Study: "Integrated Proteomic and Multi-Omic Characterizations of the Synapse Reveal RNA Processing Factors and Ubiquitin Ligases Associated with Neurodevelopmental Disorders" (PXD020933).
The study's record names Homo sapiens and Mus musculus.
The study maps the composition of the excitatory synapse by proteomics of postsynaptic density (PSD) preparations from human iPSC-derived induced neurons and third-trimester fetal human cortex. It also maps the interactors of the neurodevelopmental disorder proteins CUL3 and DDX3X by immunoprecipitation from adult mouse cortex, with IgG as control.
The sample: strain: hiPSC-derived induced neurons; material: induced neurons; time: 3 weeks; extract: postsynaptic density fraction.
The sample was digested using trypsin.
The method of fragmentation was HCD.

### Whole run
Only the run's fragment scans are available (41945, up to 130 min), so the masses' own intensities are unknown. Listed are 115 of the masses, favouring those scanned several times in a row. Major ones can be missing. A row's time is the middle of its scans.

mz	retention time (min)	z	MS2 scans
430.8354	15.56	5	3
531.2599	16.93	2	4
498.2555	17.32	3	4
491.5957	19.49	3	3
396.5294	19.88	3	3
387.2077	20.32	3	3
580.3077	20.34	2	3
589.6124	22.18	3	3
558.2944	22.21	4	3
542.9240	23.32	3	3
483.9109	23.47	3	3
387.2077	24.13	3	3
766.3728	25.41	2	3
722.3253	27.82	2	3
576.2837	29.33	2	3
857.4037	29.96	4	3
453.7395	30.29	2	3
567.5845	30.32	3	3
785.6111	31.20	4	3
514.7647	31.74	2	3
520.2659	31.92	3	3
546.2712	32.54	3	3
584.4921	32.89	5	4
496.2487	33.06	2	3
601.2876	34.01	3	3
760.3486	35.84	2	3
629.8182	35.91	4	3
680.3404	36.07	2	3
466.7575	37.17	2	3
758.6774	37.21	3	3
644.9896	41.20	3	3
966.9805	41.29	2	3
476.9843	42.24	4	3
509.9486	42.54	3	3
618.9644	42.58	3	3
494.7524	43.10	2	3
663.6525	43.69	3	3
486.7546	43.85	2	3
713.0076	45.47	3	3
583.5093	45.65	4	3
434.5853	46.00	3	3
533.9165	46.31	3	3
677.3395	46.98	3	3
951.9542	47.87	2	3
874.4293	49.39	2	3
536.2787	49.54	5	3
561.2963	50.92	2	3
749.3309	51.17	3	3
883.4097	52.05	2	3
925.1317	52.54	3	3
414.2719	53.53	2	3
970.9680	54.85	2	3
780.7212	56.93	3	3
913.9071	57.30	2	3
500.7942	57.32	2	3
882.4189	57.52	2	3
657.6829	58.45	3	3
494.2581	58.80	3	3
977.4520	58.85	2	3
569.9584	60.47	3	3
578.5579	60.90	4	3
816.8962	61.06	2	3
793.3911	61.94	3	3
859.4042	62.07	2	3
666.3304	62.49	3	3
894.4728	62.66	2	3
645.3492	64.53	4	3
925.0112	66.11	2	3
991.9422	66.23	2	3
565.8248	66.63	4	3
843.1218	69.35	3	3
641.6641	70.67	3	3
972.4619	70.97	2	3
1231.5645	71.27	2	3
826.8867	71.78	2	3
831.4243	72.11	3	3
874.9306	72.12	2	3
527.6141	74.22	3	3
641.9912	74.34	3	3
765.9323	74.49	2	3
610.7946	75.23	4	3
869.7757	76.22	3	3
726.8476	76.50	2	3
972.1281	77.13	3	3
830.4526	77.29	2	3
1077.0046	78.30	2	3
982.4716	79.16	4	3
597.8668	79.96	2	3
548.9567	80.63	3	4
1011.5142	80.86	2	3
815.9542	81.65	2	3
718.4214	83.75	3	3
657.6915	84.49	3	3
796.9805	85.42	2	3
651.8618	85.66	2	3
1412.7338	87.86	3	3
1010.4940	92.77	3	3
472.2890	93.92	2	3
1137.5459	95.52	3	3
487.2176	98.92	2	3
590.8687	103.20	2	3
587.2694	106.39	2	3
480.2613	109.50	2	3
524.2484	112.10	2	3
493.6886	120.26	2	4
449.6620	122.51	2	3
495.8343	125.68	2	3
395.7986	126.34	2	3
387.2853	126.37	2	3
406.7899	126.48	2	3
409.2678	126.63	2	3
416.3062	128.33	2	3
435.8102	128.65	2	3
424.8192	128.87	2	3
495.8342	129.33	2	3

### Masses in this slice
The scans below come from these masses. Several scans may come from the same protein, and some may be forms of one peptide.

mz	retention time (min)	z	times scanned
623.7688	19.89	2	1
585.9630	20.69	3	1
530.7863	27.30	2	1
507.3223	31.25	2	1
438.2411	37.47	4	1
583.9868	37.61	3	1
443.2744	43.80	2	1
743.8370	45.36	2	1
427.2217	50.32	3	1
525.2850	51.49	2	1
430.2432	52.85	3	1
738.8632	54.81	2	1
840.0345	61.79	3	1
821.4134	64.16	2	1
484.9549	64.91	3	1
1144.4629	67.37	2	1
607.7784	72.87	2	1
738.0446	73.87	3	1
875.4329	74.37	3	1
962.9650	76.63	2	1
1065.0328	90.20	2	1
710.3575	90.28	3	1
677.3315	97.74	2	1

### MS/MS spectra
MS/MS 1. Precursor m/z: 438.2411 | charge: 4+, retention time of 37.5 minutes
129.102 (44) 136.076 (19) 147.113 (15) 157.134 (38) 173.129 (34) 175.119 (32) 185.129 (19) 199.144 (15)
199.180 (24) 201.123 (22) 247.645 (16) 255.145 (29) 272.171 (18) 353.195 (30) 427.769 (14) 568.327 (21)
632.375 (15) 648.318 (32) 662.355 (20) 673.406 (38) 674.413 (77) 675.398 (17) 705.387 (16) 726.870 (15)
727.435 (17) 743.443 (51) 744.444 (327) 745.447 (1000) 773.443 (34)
First choice: LALEAEKVQAAHQWR
Chance of being right: 90%
Alternative assignments: nothing close
Protein: Voltage-dependent calcium channel subunit alpha-2/delta-1 (CACNA2D1, P54289)
Interpreted peaks: a2 (157.134), y1 (175.119), b2 (185.129), y11 2+ (662.355), y12 2+ (726.870)

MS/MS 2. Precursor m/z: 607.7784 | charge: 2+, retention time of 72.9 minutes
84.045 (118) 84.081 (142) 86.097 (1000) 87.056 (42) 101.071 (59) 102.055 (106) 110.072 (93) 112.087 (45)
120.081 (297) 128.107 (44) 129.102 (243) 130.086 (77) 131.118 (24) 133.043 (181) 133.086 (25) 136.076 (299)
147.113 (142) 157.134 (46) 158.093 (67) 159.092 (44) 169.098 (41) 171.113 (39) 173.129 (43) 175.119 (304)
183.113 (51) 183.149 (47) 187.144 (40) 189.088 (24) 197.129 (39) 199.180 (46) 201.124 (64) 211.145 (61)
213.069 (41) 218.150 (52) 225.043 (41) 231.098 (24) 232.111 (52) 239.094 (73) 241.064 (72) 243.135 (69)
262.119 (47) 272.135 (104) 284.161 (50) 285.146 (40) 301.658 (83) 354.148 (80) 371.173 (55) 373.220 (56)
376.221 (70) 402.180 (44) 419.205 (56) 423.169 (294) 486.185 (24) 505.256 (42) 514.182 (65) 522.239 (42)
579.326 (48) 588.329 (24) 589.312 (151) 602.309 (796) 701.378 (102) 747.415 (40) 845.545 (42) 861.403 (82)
First choice: C[+39.9949]PIC[+57.0215]VPC[+57.0215]GLR
Chance of being right: 75%
Alternative assignments: something unlisted 25%
Protein: Exportin-5 (XPO5, Q9HAV4), if the peptide is right
Interpreted peaks: Imm-L/I (86.097), Imm-R-NH3 (112.087), Imm-C(cam) (133.043), y1-NH3 (158.093), internal GL (171.113), y1 (175.119), internal PI-CO (183.149), internal VP (197.129), internal PI (211.145), a2 (213.069), b2 (241.064), y5 2+ (301.658), b3 (354.148), internal PIC[+57.0215] (371.173), a4 (486.185), y4 (505.256), b4 (514.182), y5 (602.309), y6 (701.378), y7 (861.403)

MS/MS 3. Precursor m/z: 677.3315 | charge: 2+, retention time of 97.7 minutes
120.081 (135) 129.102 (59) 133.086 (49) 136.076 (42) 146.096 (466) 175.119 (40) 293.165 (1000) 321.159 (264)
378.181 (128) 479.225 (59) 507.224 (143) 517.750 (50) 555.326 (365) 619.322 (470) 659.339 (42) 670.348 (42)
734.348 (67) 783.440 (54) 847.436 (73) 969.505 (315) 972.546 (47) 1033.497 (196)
First choice: [+26.0157]-FFGEIDPSLM[+15.9949]R
Chance of being right: 90%
Alternative assignments: nothing close
Protein: Voltage-dependent calcium channel subunit alpha-2/delta-1 (CACNA2D1, P54289)
Interpreted peaks: Imm-F (120.081), a1 (146.096), y1 (175.119), a2 (293.165), b2 (321.159), b3 (378.181), a4 (479.225), b4 (507.224), y5-CH4SO (555.326), y5 (619.322), y6-CH4SO (670.348), y6 (734.348), y7-CH4SO (783.440), y7 (847.436), y9-CH4SO (969.505), y9 (1033.497)

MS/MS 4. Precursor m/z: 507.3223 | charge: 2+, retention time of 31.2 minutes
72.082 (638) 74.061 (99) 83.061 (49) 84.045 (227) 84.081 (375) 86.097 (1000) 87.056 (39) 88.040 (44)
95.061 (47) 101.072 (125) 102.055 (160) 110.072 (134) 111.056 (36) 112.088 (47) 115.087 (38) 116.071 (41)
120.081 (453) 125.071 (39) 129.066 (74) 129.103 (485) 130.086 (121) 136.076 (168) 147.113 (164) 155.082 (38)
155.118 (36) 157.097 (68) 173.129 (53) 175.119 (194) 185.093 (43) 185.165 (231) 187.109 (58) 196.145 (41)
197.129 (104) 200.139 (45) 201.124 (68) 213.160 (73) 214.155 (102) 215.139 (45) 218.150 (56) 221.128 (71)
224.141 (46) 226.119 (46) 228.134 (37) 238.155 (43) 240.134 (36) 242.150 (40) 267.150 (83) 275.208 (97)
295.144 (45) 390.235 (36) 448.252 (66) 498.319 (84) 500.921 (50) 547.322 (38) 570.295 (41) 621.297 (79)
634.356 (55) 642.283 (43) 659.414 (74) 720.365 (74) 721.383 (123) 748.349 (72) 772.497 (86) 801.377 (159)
First choice: QILGVIDKK
Chance of being right: 99%
Alternative assignments: nothing close
Protein: Caprin-1 (CAPRIN1, Q14444)
Interpreted peaks: Imm-V (72.082), Imm-Q-NH3 (84.045), Imm-K-NH3 (84.081), Imm-L/I (86.097), Imm-D (88.040), a1 (101.072), y1-H2O (129.103), y1-NH3 (130.086), y1 (147.113), a2 (214.155), b2-H2O (224.141), b2 (242.150), y2 (275.208), y3 (390.235), p-H2O 2+ (498.319), y6 (659.414), y7 (772.497)

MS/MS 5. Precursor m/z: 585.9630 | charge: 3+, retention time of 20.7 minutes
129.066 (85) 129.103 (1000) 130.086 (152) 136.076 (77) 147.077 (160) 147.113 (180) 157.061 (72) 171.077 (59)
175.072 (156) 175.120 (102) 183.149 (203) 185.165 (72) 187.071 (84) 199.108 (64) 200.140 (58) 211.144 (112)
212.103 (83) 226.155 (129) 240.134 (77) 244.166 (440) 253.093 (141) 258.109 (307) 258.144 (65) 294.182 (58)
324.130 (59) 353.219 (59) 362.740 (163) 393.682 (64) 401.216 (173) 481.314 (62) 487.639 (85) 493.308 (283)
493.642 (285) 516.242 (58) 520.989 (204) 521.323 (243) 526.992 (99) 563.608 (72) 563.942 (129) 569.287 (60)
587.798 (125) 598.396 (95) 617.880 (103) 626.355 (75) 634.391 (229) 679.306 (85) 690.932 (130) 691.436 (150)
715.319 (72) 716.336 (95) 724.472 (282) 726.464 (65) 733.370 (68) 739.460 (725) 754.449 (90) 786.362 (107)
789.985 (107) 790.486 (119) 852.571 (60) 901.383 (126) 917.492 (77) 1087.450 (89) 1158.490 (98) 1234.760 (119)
First choice: KVLTGVAGEDAEC[+57.0215]HAAK
Chance of being right: 90%
Alternative assignments: nothing close
Protein: Importin-7 (IPO7, O95373)
Interpreted peaks: y1-H2O (129.103), y1-NH3 (130.086), y1 (147.113), y2-H2O (200.140), b2-NH3 (211.144), y7 2+ (393.682), b5-H2O (481.314), b6 (598.396), y6 (715.319), b8 (726.464), y7 (786.362), y8 (901.383), y10 (1087.450), y11 (1158.490)

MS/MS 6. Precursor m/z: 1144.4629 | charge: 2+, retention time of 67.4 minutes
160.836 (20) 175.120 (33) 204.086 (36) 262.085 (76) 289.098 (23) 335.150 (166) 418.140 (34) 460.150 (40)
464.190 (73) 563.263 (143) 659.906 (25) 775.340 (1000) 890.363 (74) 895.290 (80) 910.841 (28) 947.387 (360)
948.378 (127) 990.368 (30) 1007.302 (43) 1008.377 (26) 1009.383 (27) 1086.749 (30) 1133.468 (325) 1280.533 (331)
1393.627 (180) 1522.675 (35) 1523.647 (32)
First choice: TC[+57.0215]SEC[+57.0215]QELFWGDPDVEC[+57.0215]R
Chance of being right: 99%
Alternative assignments: nothing close
Protein: Laminin subunit beta-1 (LAMB1, P07942)
Interpreted peaks: y1 (175.120), b2 (262.085), internal C[+57.0215]Q (289.098), y2 (335.150), internal EC[+57.0215]Q (418.140), b4-H2O (460.150), y3 (464.190), y4 (563.263), y6 (775.340), y7 (890.363), b7 (895.290), y8 (947.387), b8-H2O (990.368), b8 (1008.377), b8 M+1 (1009.383), y9 (1133.468), y10 (1280.533), y11 (1393.627), y12 (1522.675)

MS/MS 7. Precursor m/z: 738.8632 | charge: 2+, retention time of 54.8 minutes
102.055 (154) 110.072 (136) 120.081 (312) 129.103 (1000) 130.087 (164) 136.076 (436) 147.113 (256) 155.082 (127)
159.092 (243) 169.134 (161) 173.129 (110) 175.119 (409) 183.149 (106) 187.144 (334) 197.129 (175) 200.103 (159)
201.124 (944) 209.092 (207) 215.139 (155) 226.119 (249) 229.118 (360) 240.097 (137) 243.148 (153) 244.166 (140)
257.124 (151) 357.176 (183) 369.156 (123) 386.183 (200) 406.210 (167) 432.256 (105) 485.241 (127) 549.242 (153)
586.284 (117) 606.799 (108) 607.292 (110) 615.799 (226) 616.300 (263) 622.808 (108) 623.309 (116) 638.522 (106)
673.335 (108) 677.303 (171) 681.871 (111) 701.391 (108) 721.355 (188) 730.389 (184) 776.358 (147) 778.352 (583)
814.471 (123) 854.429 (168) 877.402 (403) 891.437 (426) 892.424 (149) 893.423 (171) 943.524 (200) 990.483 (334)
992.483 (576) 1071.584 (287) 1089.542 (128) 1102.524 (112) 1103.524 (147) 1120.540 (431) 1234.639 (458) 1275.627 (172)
First choice: DIQQTLTQNMER
Chance of being right: 99%
Alternative assignments: nothing close
Protein: Exportin-5 (XPO5, Q9HAV4)
Interpreted peaks: Imm-E (102.055), y1 (175.119), a2 (201.124), b2 (229.118), b3 (357.176), b4 (485.241), y4 (549.242), b5 (586.284), y10-H2O 2+ (615.799), y10-H2O 2+ M+1 (616.300), y5 (677.303), y6 (778.352), y7 (891.437), y8 (992.483), y9-H2O (1102.524), y9-NH3 (1103.524), y9 (1120.540)

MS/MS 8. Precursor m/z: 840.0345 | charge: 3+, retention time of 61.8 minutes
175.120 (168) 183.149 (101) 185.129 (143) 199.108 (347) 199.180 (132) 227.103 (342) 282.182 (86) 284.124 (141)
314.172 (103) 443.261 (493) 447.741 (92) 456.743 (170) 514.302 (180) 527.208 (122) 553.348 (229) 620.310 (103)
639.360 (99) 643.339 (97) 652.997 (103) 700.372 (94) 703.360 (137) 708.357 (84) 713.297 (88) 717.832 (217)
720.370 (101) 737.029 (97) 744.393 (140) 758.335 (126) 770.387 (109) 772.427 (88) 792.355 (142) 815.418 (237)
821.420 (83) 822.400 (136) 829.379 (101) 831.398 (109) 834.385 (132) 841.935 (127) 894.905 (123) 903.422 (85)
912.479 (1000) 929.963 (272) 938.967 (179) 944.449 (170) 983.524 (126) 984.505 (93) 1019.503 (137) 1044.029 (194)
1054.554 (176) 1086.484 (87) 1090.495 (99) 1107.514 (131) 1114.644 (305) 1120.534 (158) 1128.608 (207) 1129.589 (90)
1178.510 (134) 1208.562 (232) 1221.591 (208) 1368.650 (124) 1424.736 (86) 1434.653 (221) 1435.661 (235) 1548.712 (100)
First choice: [+26.0157]-EAGENWQENPETYEDSFYKR
Chance of being right: 90%
Alternative assignments: nothing close
Protein: Voltage-dependent calcium channel subunit alpha-2/delta-1 (CACNA2D1, P54289)
Interpreted peaks: y1 (175.120), a2 (199.108), b2 (227.103), b3 (284.124), b5 (527.208), y5 (700.372), b6 (713.297), y11 2+ (717.832), y7 (944.449), y8-NH3 (1090.495), y8 (1107.514), y9 (1208.562), y11 (1434.653), y11 M+1 (1435.661), y12 (1548.712)

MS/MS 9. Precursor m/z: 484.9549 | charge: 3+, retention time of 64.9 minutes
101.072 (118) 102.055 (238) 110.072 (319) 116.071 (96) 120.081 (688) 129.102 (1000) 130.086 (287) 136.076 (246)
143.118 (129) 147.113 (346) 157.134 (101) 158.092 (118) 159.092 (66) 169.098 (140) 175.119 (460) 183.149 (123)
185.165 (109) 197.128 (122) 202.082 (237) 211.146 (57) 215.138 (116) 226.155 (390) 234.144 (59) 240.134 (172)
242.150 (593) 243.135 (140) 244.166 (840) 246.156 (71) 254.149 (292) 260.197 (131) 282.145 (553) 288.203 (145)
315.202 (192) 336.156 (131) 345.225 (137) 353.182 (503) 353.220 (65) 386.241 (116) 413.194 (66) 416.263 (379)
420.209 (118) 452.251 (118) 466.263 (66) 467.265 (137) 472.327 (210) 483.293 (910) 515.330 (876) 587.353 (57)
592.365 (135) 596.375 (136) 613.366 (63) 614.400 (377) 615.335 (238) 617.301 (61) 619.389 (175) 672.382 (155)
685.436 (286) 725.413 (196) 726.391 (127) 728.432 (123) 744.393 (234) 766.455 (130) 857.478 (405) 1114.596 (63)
First choice: LPKFEIELPAAPK
Chance of being right: 99%
Alternative assignments: nothing close
Protein: Regulator of MON1-CCZ1 complex (RMC1, Q96DM3)
Interpreted peaks: Imm-E (102.055), Imm-F (120.081), y1-H2O (129.102), y1-NH3 (130.086), y1 (147.113), a2 (183.149), b2 (211.146), y2-H2O (226.155), internal PAA (240.134), y5 2+ (242.150), y2 (244.166), y3 (315.202), internal LPAA (353.220), y4 (386.241), y5-NH3 (466.263), y5 (483.293), y6 (596.375), y7 (725.413), b6 (728.432), internal PKFEIE (744.393), b7 (857.478), y10 (1114.596)

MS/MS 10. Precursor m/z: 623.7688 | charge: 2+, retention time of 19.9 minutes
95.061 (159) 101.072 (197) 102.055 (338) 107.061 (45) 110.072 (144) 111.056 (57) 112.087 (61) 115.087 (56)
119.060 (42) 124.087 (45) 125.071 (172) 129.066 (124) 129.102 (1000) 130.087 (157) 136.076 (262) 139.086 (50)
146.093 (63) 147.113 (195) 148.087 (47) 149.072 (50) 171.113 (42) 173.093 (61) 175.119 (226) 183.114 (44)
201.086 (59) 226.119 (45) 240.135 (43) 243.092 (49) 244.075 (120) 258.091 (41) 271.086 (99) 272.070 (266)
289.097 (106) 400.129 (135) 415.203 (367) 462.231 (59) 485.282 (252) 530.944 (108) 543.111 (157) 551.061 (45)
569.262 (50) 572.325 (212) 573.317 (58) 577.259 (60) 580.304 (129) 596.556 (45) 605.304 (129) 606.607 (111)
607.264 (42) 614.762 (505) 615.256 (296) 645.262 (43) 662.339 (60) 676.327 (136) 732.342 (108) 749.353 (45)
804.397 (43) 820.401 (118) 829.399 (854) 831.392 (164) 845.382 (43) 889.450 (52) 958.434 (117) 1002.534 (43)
First choice: QC[+57.0215]EPC[+57.0215]SPNVR
Chance of being right: 99%
Alternative assignments: nothing close
Protein: Ephrin type-A receptor 3 (EPHA3, P29320)
Interpreted peaks: a1 (101.072), Imm-E (102.055), Imm-R-NH3 (112.087), y1 (175.119), internal PC[+57.0215] (258.091), b2-H2O (271.086), b2-NH3 (272.070), b2 (289.097), b3-H2O (400.129), y7 2+ (415.203), y4 (485.282), y5 (572.325), p-H2O 2+ (614.762), p-NH3 2+ (615.256), y6 (732.342), y7 (829.399), y8 (958.434)

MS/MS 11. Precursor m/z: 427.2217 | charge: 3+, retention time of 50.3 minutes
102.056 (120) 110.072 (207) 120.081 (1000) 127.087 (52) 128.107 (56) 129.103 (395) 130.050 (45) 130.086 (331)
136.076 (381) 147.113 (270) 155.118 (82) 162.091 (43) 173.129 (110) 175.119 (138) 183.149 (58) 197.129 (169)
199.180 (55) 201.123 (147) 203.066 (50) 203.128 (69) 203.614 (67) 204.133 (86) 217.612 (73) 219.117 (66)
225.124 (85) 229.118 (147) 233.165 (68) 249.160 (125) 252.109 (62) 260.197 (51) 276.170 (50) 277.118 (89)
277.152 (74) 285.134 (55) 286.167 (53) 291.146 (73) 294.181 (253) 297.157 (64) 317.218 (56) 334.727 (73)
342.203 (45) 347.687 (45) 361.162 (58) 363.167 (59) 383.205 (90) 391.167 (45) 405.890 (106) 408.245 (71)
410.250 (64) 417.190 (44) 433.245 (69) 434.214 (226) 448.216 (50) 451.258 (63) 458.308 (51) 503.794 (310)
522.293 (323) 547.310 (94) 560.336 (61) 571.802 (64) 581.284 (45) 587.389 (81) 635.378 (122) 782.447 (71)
First choice: EAIEAIAESAFK via the M+1 peak
Chance of being right: 30%
Alternative assignments: something unlisted 70%
Protein: 1-phosphatidylinositol 4,5-bisphosphate phosphodiesterase beta-2 (PLCB2, Q00722), if the peptide is right
Interpreted peaks: a1 (102.056), Imm-F (120.081), y1-NH3 (130.086), y1 (147.113), y2-NH3 (277.152), y5 2+ (291.146), y7 2+ (383.205), y5 (581.284)

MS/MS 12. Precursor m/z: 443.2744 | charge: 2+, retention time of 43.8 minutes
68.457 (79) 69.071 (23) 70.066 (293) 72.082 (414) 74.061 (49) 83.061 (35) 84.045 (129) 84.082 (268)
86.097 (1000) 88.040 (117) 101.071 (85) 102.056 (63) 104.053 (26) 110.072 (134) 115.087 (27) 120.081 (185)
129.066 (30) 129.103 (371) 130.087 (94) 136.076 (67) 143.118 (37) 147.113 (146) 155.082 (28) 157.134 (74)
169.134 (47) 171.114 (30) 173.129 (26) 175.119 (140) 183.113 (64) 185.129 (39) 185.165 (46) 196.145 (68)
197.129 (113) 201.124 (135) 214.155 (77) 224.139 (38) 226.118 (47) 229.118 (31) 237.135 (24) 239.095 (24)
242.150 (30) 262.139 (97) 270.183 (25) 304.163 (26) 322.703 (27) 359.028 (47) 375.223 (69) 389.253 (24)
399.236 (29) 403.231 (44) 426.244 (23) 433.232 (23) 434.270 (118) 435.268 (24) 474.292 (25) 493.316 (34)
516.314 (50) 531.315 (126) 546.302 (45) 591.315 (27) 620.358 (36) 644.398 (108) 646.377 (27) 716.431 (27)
Against scan 4, the neutral mass is about 128.10 Da lighter. Recurring here: that scan's b2 and y1. Shifted by that mass: that scan's y3 to 262.139 (y2 here), y6 to 531.315 (y5 here), y7 to 644.398 (y6 here).
First choice: QILGVIDK
Chance of being right: 99%
Alternative assignments: nothing close
Protein: Caprin-1 (CAPRIN1, Q14444)
Interpreted peaks: Imm-V (72.082), Imm-Q-NH3 (84.045), Imm-K-NH3 (84.082), Imm-L/I (86.097), Imm-D (88.040), a1 (101.071), y1-H2O (129.103), y1-NH3 (130.087), internal LG-CO (143.118), y1 (147.113), internal LG (171.114), internal ID-CO (201.124), a2 (214.155), b2-H2O (224.139), internal ID (229.118), b2 (242.150), y2 (262.139), internal LGV (270.183), y6 2+ (322.703), y3 (375.223), p-H2O 2+ (434.270), y4 (474.292), b5-H2O (493.316), y5 (531.315), y6 (644.398)
Likely co-fragmented peptide: KFLSDPQVHTVLVER, 4+, precursor 442.75. Ions: y1 (175.119), y2 (304.163), b3 (389.253), y3 (403.231), y4 (516.314), b5 (591.315), y6 (716.431)

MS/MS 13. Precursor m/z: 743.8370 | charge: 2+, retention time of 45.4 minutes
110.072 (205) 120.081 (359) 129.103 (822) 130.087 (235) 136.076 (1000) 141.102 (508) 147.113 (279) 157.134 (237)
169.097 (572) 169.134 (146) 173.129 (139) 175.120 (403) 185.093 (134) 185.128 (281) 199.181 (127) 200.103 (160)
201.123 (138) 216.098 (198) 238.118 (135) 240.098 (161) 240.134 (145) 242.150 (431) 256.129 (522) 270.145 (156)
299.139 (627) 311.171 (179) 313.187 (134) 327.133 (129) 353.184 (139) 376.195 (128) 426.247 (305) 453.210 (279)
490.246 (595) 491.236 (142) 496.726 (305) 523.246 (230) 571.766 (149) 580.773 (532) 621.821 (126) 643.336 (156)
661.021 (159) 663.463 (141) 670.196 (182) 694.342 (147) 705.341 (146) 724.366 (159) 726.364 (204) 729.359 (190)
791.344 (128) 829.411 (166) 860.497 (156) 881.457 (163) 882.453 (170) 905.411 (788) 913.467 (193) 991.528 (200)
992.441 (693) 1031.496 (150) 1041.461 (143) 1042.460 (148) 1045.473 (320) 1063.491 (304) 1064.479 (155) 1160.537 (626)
First choice: YYPASPW[+31.9898]VDNSR
Chance of being right: 85%
Alternative assignments: something unlisted 15%
Protein: Voltage-dependent calcium channel subunit alpha-2/delta-1 (CACNA2D1, P54289)
Interpreted peaks: Imm-Y (136.076), y1 (175.120), internal PAS-H2O (238.118), internal PAS (256.129), a2 (299.139), b2 (327.133), internal PASP (353.184), y3 (376.195), y7 2+ (453.210), y8 2+ (496.726), y9-H2O 2+ (523.246), y10-H2O 2+ (571.766), y10 2+ (580.773), y6-NH3 (791.344), y7 (905.411), y8 (992.441), y9-H2O (1045.473), y9 (1063.491), y10 (1160.537)

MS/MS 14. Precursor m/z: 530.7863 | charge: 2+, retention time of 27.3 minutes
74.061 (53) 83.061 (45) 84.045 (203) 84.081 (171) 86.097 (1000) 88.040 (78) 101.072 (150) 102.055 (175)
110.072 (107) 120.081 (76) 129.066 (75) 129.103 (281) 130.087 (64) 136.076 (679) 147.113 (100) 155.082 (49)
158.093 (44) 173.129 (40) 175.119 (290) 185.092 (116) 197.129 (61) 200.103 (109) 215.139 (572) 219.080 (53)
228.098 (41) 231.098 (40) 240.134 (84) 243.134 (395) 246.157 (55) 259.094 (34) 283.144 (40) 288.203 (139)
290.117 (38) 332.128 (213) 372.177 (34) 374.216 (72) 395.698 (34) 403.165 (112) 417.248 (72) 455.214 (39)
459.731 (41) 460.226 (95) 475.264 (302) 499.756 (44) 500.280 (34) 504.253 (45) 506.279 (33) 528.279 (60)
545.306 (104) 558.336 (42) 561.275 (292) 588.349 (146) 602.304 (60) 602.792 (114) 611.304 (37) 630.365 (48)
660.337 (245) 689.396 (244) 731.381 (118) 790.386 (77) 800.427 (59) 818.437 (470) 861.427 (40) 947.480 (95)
First choice: LEETITQAR
Chance of being right: 99%
Alternative assignments: nothing close
Protein: Voltage-dependent calcium channel subunit alpha-2/delta-1 (CACNA2D1, P54289)
Interpreted peaks: Imm-T (74.061), Imm-E-H2O (84.045), Imm-L/I (86.097), Imm-Q (101.072), Imm-E (102.055), y1-NH3 (158.093), y1 (175.119), internal QA (200.103), a2 (215.139), internal ET (231.098), b2 (243.134), y2 (246.157), internal EE (259.094), b3 (372.177), y3 (374.216), b4-H2O (455.214), y4 (475.264), y5 (588.349), y6 (689.396), y7-H2O (800.427), y7 (818.437), y8 (947.480)

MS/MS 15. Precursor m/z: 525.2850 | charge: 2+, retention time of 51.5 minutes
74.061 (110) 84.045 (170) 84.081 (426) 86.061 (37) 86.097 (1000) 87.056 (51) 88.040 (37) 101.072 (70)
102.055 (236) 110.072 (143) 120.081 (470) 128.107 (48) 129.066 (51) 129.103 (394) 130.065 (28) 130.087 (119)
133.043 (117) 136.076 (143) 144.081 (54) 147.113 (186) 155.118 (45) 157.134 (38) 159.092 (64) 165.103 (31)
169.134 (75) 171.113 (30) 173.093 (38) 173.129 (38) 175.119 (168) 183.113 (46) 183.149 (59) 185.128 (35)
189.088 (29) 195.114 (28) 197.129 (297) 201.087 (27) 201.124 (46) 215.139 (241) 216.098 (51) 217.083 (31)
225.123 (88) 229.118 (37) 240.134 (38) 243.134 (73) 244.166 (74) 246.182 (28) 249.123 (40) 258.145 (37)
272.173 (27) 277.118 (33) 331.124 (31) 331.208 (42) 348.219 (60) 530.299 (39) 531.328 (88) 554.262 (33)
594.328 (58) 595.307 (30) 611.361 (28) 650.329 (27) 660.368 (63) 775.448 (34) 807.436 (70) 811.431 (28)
First choice: ELFETVGVR
Chance of being right: 98%
Alternative assignments: nothing close
Protein: Sacsin (SACS, Q9NZJ4)
Interpreted peaks: Imm-T (74.061), Imm-E-H2O (84.045), Imm-L/I (86.097), a1 (102.055), Imm-F (120.081), y1 (175.119), a2 (215.139), b2-H2O (225.123), internal TVG-H2O (240.134), b2 (243.134), internal TVG (258.145), y3 (331.208), y5 (531.328), y6 (660.368), y7 (807.436)

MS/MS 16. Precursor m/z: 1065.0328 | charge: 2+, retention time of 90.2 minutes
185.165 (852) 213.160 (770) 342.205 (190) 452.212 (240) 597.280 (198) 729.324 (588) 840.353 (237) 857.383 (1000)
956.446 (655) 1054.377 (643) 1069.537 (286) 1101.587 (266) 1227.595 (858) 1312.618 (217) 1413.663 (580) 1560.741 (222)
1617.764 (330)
First choice: VLLDAGFTNELVQNYW[+31.9898]SK
Chance of being right: 90%
Alternative assignments: nothing close
Protein: Voltage-dependent calcium channel subunit alpha-2/delta-1 (CACNA2D1, P54289)
Interpreted peaks: a2 (185.165), b2 (213.160), internal LLD (342.205), y3 (452.212), y5 (729.324), y6-NH3 (840.353), y6 (857.383), y7 (956.446), y8 (1069.537), y10 (1312.618), y11 (1413.663), y12 (1560.741), y13 (1617.764)

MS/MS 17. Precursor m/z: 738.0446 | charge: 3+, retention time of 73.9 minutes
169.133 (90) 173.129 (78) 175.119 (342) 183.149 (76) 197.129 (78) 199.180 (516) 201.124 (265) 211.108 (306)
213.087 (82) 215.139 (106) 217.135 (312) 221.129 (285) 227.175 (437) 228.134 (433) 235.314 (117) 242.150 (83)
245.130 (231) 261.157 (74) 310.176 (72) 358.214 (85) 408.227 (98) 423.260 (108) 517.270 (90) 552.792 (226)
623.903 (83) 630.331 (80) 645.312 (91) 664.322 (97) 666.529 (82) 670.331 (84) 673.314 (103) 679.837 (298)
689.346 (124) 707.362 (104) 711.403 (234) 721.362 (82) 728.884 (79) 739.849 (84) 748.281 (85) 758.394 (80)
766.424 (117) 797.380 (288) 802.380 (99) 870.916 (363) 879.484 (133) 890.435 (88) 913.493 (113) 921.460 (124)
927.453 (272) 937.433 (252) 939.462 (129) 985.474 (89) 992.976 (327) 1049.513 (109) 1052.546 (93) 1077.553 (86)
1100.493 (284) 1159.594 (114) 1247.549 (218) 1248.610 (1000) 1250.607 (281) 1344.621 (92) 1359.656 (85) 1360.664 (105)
First choice: IIMLFTDGGEERAQEIFNK via the M+1 peak
Chance of being right: 90%
Alternative assignments: nothing close
Protein: Voltage-dependent calcium channel subunit alpha-2/delta-1 (CACNA2D1, P54289)
Interpreted peaks: a2 (199.180), b2 (227.175), y2 (261.157), b3 (358.214), y3 (408.227), b12-NH3 2+ (673.314), y12 2+ (689.346), y14 2+ (797.380), y15 2+ (870.916), y16 2+ (927.453), y17 2+ (992.976), y18 2+ (1049.513), y12-H2O (1359.656), y12-NH3 (1360.664)

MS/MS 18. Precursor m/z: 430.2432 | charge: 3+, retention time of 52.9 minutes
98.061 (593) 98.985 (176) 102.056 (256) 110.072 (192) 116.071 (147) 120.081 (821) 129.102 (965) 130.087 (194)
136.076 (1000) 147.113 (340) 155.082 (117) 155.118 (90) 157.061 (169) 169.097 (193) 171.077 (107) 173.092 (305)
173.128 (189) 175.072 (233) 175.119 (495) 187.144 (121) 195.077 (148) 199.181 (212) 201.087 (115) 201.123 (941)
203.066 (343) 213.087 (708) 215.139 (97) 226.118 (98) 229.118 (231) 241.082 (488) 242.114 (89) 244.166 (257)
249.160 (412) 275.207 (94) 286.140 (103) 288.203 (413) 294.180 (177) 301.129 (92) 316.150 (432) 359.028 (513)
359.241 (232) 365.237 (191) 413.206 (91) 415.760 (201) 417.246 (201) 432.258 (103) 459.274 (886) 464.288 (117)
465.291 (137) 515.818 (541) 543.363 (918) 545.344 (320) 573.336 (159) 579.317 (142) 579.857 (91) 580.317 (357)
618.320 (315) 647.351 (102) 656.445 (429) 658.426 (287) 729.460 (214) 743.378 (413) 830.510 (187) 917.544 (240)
First choice: TASLEELRELK
Chance of being right: 90%
Alternative assignments: nothing close
Protein: 1-phosphatidylinositol 4,5-bisphosphate phosphodiesterase beta-2 (PLCB2, Q00722)
Interpreted peaks: Imm-E (102.056), y1-H2O (129.102), y1-NH3 (130.087), y1 (147.113), b2-H2O (155.082), b2 (173.092), b3-H2O (242.114), y4 (545.344), y5 (658.426)

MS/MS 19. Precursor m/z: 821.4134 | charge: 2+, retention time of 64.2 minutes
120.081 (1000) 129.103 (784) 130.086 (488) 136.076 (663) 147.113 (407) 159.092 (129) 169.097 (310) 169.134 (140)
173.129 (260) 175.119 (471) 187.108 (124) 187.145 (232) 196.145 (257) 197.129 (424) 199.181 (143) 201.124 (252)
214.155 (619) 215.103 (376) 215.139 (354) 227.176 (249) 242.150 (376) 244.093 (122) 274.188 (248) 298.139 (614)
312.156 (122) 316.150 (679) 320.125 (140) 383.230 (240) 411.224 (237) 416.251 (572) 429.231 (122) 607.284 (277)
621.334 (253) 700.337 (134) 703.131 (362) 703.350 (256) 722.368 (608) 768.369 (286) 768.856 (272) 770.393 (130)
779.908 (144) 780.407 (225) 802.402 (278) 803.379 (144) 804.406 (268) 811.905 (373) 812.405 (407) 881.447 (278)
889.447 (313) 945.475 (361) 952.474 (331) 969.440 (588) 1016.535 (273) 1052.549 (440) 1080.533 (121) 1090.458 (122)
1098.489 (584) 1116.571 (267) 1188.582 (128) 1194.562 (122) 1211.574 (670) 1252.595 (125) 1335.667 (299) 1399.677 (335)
First choice: QIFGDQALM[+15.9949]RPTTF via the M+1 peak
Chance of being right: 80%
Alternative assignments: something unlisted 20%
Protein: Regulator of MON1-CCZ1 complex (RMC1, Q96DM3), if the peptide is right
Interpreted peaks: Imm-F (120.081), a2 (214.155), b2 (242.150), internal FGD (320.125), y5 (621.334), y12 2+ (700.337), y6 (768.369), p-H2O 2+ (811.905), p-NH3 2+ (812.405), y7 (881.447), y8 (952.474), y9 (1080.533), y11 (1252.595), y12-CH4SO (1335.667), y12 (1399.677)

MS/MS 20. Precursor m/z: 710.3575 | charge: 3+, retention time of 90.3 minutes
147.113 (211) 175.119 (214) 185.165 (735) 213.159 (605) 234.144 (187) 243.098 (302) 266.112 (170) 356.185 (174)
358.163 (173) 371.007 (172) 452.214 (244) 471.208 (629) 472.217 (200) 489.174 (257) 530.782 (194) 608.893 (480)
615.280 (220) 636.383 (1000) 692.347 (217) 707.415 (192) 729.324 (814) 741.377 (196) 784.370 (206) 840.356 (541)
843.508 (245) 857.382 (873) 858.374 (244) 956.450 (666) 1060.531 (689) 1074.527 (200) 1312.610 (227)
Same neutral mass as scan 16, in a different charge state and at about the same time. The peaks in common include scan 16's b2, y3, y5, y6, y7 and y10.
First choice: VLLDAGFTNELVQNYW[+31.9898]SK
Chance of being right: 90%
Alternative assignments: nothing close
Protein: Voltage-dependent calcium channel subunit alpha-2/delta-1 (CACNA2D1, P54289)
Interpreted peaks: y1 (147.113), a2 (185.165), b2 (213.159), y2 (234.144), y3 (452.214), y4 (615.280), y5 (729.324), y6-NH3 (840.356), y6 (857.382), y7 (956.450), b10 (1060.531), y10 (1312.610)

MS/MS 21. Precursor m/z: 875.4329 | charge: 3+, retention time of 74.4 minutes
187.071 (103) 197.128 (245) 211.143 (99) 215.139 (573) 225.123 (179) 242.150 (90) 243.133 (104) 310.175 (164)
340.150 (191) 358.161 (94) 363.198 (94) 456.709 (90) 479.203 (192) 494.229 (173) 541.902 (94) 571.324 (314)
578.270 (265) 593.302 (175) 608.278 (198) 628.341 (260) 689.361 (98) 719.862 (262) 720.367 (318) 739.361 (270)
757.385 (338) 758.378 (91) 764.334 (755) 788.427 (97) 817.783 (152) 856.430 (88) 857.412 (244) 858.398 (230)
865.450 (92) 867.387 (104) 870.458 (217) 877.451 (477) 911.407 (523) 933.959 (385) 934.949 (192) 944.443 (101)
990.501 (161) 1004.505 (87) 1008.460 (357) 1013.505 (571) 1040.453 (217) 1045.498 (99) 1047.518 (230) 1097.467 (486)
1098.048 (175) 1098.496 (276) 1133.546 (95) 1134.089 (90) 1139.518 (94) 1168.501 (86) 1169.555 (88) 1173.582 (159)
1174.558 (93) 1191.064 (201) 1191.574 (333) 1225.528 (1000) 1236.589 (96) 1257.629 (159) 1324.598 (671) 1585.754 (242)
First choice: ELDATNISIDKVVGAGEFGEVC[+57.0215]SGR via the M+1 peak
Chance of being right: 99%
Alternative assignments: nothing close
Protein: Ephrin type-A receptor 3 (EPHA3, P29320)
Interpreted peaks: internal DA (187.071), a2 (215.139), b2-H2O (225.123), b2 (243.133), b3-H2O (340.150), b3 (358.161), y4 (479.203), y5 (578.270), b14-NH3 2+ (719.862), b14-NH3 2+ M+1 (720.367), b7-H2O (739.361), b7 (757.385), y7 (764.334), y8 (911.407), y18 2+ (933.959), y19 2+ (990.501), y9 (1040.453), y20 2+ (1047.518), y10 (1097.467), y21 2+ (1098.048), y22 2+ (1133.546), y11 (1168.501), y23 2+ (1191.064), y23 2+ M+1 (1191.574), y12 (1225.528), y13 (1324.598)

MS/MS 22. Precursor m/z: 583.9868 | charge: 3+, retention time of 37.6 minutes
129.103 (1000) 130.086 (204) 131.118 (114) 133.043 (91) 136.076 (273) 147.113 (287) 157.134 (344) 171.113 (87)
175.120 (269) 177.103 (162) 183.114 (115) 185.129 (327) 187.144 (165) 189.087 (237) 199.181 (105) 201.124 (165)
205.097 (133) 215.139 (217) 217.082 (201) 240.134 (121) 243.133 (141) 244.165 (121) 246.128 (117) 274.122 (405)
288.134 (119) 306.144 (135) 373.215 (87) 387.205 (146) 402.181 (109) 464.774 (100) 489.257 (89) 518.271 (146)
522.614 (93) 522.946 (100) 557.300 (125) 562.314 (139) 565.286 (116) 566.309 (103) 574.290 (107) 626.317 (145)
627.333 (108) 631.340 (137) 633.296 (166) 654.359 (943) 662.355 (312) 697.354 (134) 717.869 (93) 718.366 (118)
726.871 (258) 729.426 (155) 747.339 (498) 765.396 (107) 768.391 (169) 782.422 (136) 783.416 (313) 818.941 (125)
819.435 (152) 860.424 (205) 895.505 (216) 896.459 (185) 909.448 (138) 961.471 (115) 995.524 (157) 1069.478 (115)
The same neutral mass as scan 1, at another charge and at about the same time. Shared peaks include that scan's b2, y1, y11 2+ and y12 2+.
First choice: LALEAEKVQAAHQWR
Chance of being right: 99%
Alternative assignments: nothing close
Protein: Voltage-dependent calcium channel subunit alpha-2/delta-1 (CACNA2D1, P54289)
Interpreted peaks: a2 (157.134), y1 (175.120), b2 (185.129), y3 (489.257), y13 3+ (522.614), y13 3+ M+1 (522.946), y9 2+ (562.314), y4 (626.317), b6 (627.333), y11 2+ (662.355), y5 (697.354), y12-H2O 2+ (717.869), y12-NH3 2+ (718.366), y12 2+ (726.871), y6 (768.391), y13 2+ (783.416), y14 2+ (818.941), y7 (896.459), y8 (995.524)
Likely co-fragmented peptide: GFTLNDAANSR, 2+, precursor 583.28. Ions: b2 (205.097), b3 (306.144), y5 (518.271), y6 (633.296), y7 (747.339), y8 (860.424), y9 (961.471)

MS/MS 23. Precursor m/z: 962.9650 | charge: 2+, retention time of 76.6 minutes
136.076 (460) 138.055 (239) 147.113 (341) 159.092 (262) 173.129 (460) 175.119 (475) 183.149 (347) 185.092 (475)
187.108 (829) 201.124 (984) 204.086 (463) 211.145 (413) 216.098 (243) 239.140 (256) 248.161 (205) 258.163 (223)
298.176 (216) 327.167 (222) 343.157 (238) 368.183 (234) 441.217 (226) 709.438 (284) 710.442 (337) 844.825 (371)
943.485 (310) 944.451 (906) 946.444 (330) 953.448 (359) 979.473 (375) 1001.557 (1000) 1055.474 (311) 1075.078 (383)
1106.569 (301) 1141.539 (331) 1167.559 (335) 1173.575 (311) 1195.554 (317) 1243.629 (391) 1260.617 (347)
First choice: no confident match

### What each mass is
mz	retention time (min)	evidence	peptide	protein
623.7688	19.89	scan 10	QC[+57.0215]EPC[+57.0215]SPNVR	EPHA3
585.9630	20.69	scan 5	KVLTGVAGEDAEC[+57.0215]HAAK	IPO7
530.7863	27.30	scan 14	LEETITQAR	CACNA2D1
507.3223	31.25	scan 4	QILGVIDKK	CAPRIN1
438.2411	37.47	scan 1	LALEAEKVQAAHQWR	CACNA2D1
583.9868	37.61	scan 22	LALEAEKVQAAHQWR	CACNA2D1
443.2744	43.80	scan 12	QILGVIDK	CAPRIN1
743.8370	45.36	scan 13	YYPASPW[+31.9898]VDNSR	CACNA2D1
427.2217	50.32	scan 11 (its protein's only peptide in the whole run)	EAIEAIAESAFK via the M+1 peak (only a guess)	PLCB2, if the peptide is right (rests on one peptide)
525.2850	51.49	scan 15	ELFETVGVR	SACS
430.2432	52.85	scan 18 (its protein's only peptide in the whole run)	TASLEELRELK	PLCB2 (rests on one peptide)
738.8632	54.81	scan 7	DIQQTLTQNMER	XPO5
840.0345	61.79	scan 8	[+26.0157]-EAGENWQENPETYEDSFYKR	CACNA2D1
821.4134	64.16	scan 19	QIFGDQALM[+15.9949]RPTTF via the M+1 peak (uncertain)	RMC1, if the peptide is right
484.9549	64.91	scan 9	LPKFEIELPAAPK	RMC1
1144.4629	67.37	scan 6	TC[+57.0215]SEC[+57.0215]QELFWGDPDVEC[+57.0215]R	LAMB1
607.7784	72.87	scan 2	C[+39.9949]PIC[+57.0215]VPC[+57.0215]GLR (uncertain)	XPO5, if the peptide is right
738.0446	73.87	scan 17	IIMLFTDGGEERAQEIFNK via the M+1 peak	CACNA2D1
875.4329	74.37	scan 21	ELDATNISIDKVVGAGEFGEVC[+57.0215]SGR via the M+1 peak	EPHA3
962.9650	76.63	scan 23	no label	-
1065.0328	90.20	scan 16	VLLDAGFTNELVQNYW[+31.9898]SK	CACNA2D1
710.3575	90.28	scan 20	VLLDAGFTNELVQNYW[+31.9898]SK	CACNA2D1
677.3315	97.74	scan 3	[+26.0157]-FFGEIDPSLM[+15.9949]R	CACNA2D1

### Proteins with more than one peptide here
- Scans 1, 3, 8, 13, 14, 16, 17, 20 and 22: 7 peptides of Voltage-dependent calcium channel subunit alpha-2/delta-1 (CACNA2D1, P54289). These scans cover residues 100-114, 217-228, 357-375, 635-643, 705-722, 747-766 and 874-884 of its 1103 residues.
- Scans 4 and 12: 2 peptides of Caprin-1 (CAPRIN1, Q14444). These scans cover residues 56-64 of its 709 residues.
- Scans 10 and 21: 2 peptides of Ephrin type-A receptor 3 (EPHA3, P29320). These scans cover residues 372-381 and 615-639 of its 983 residues.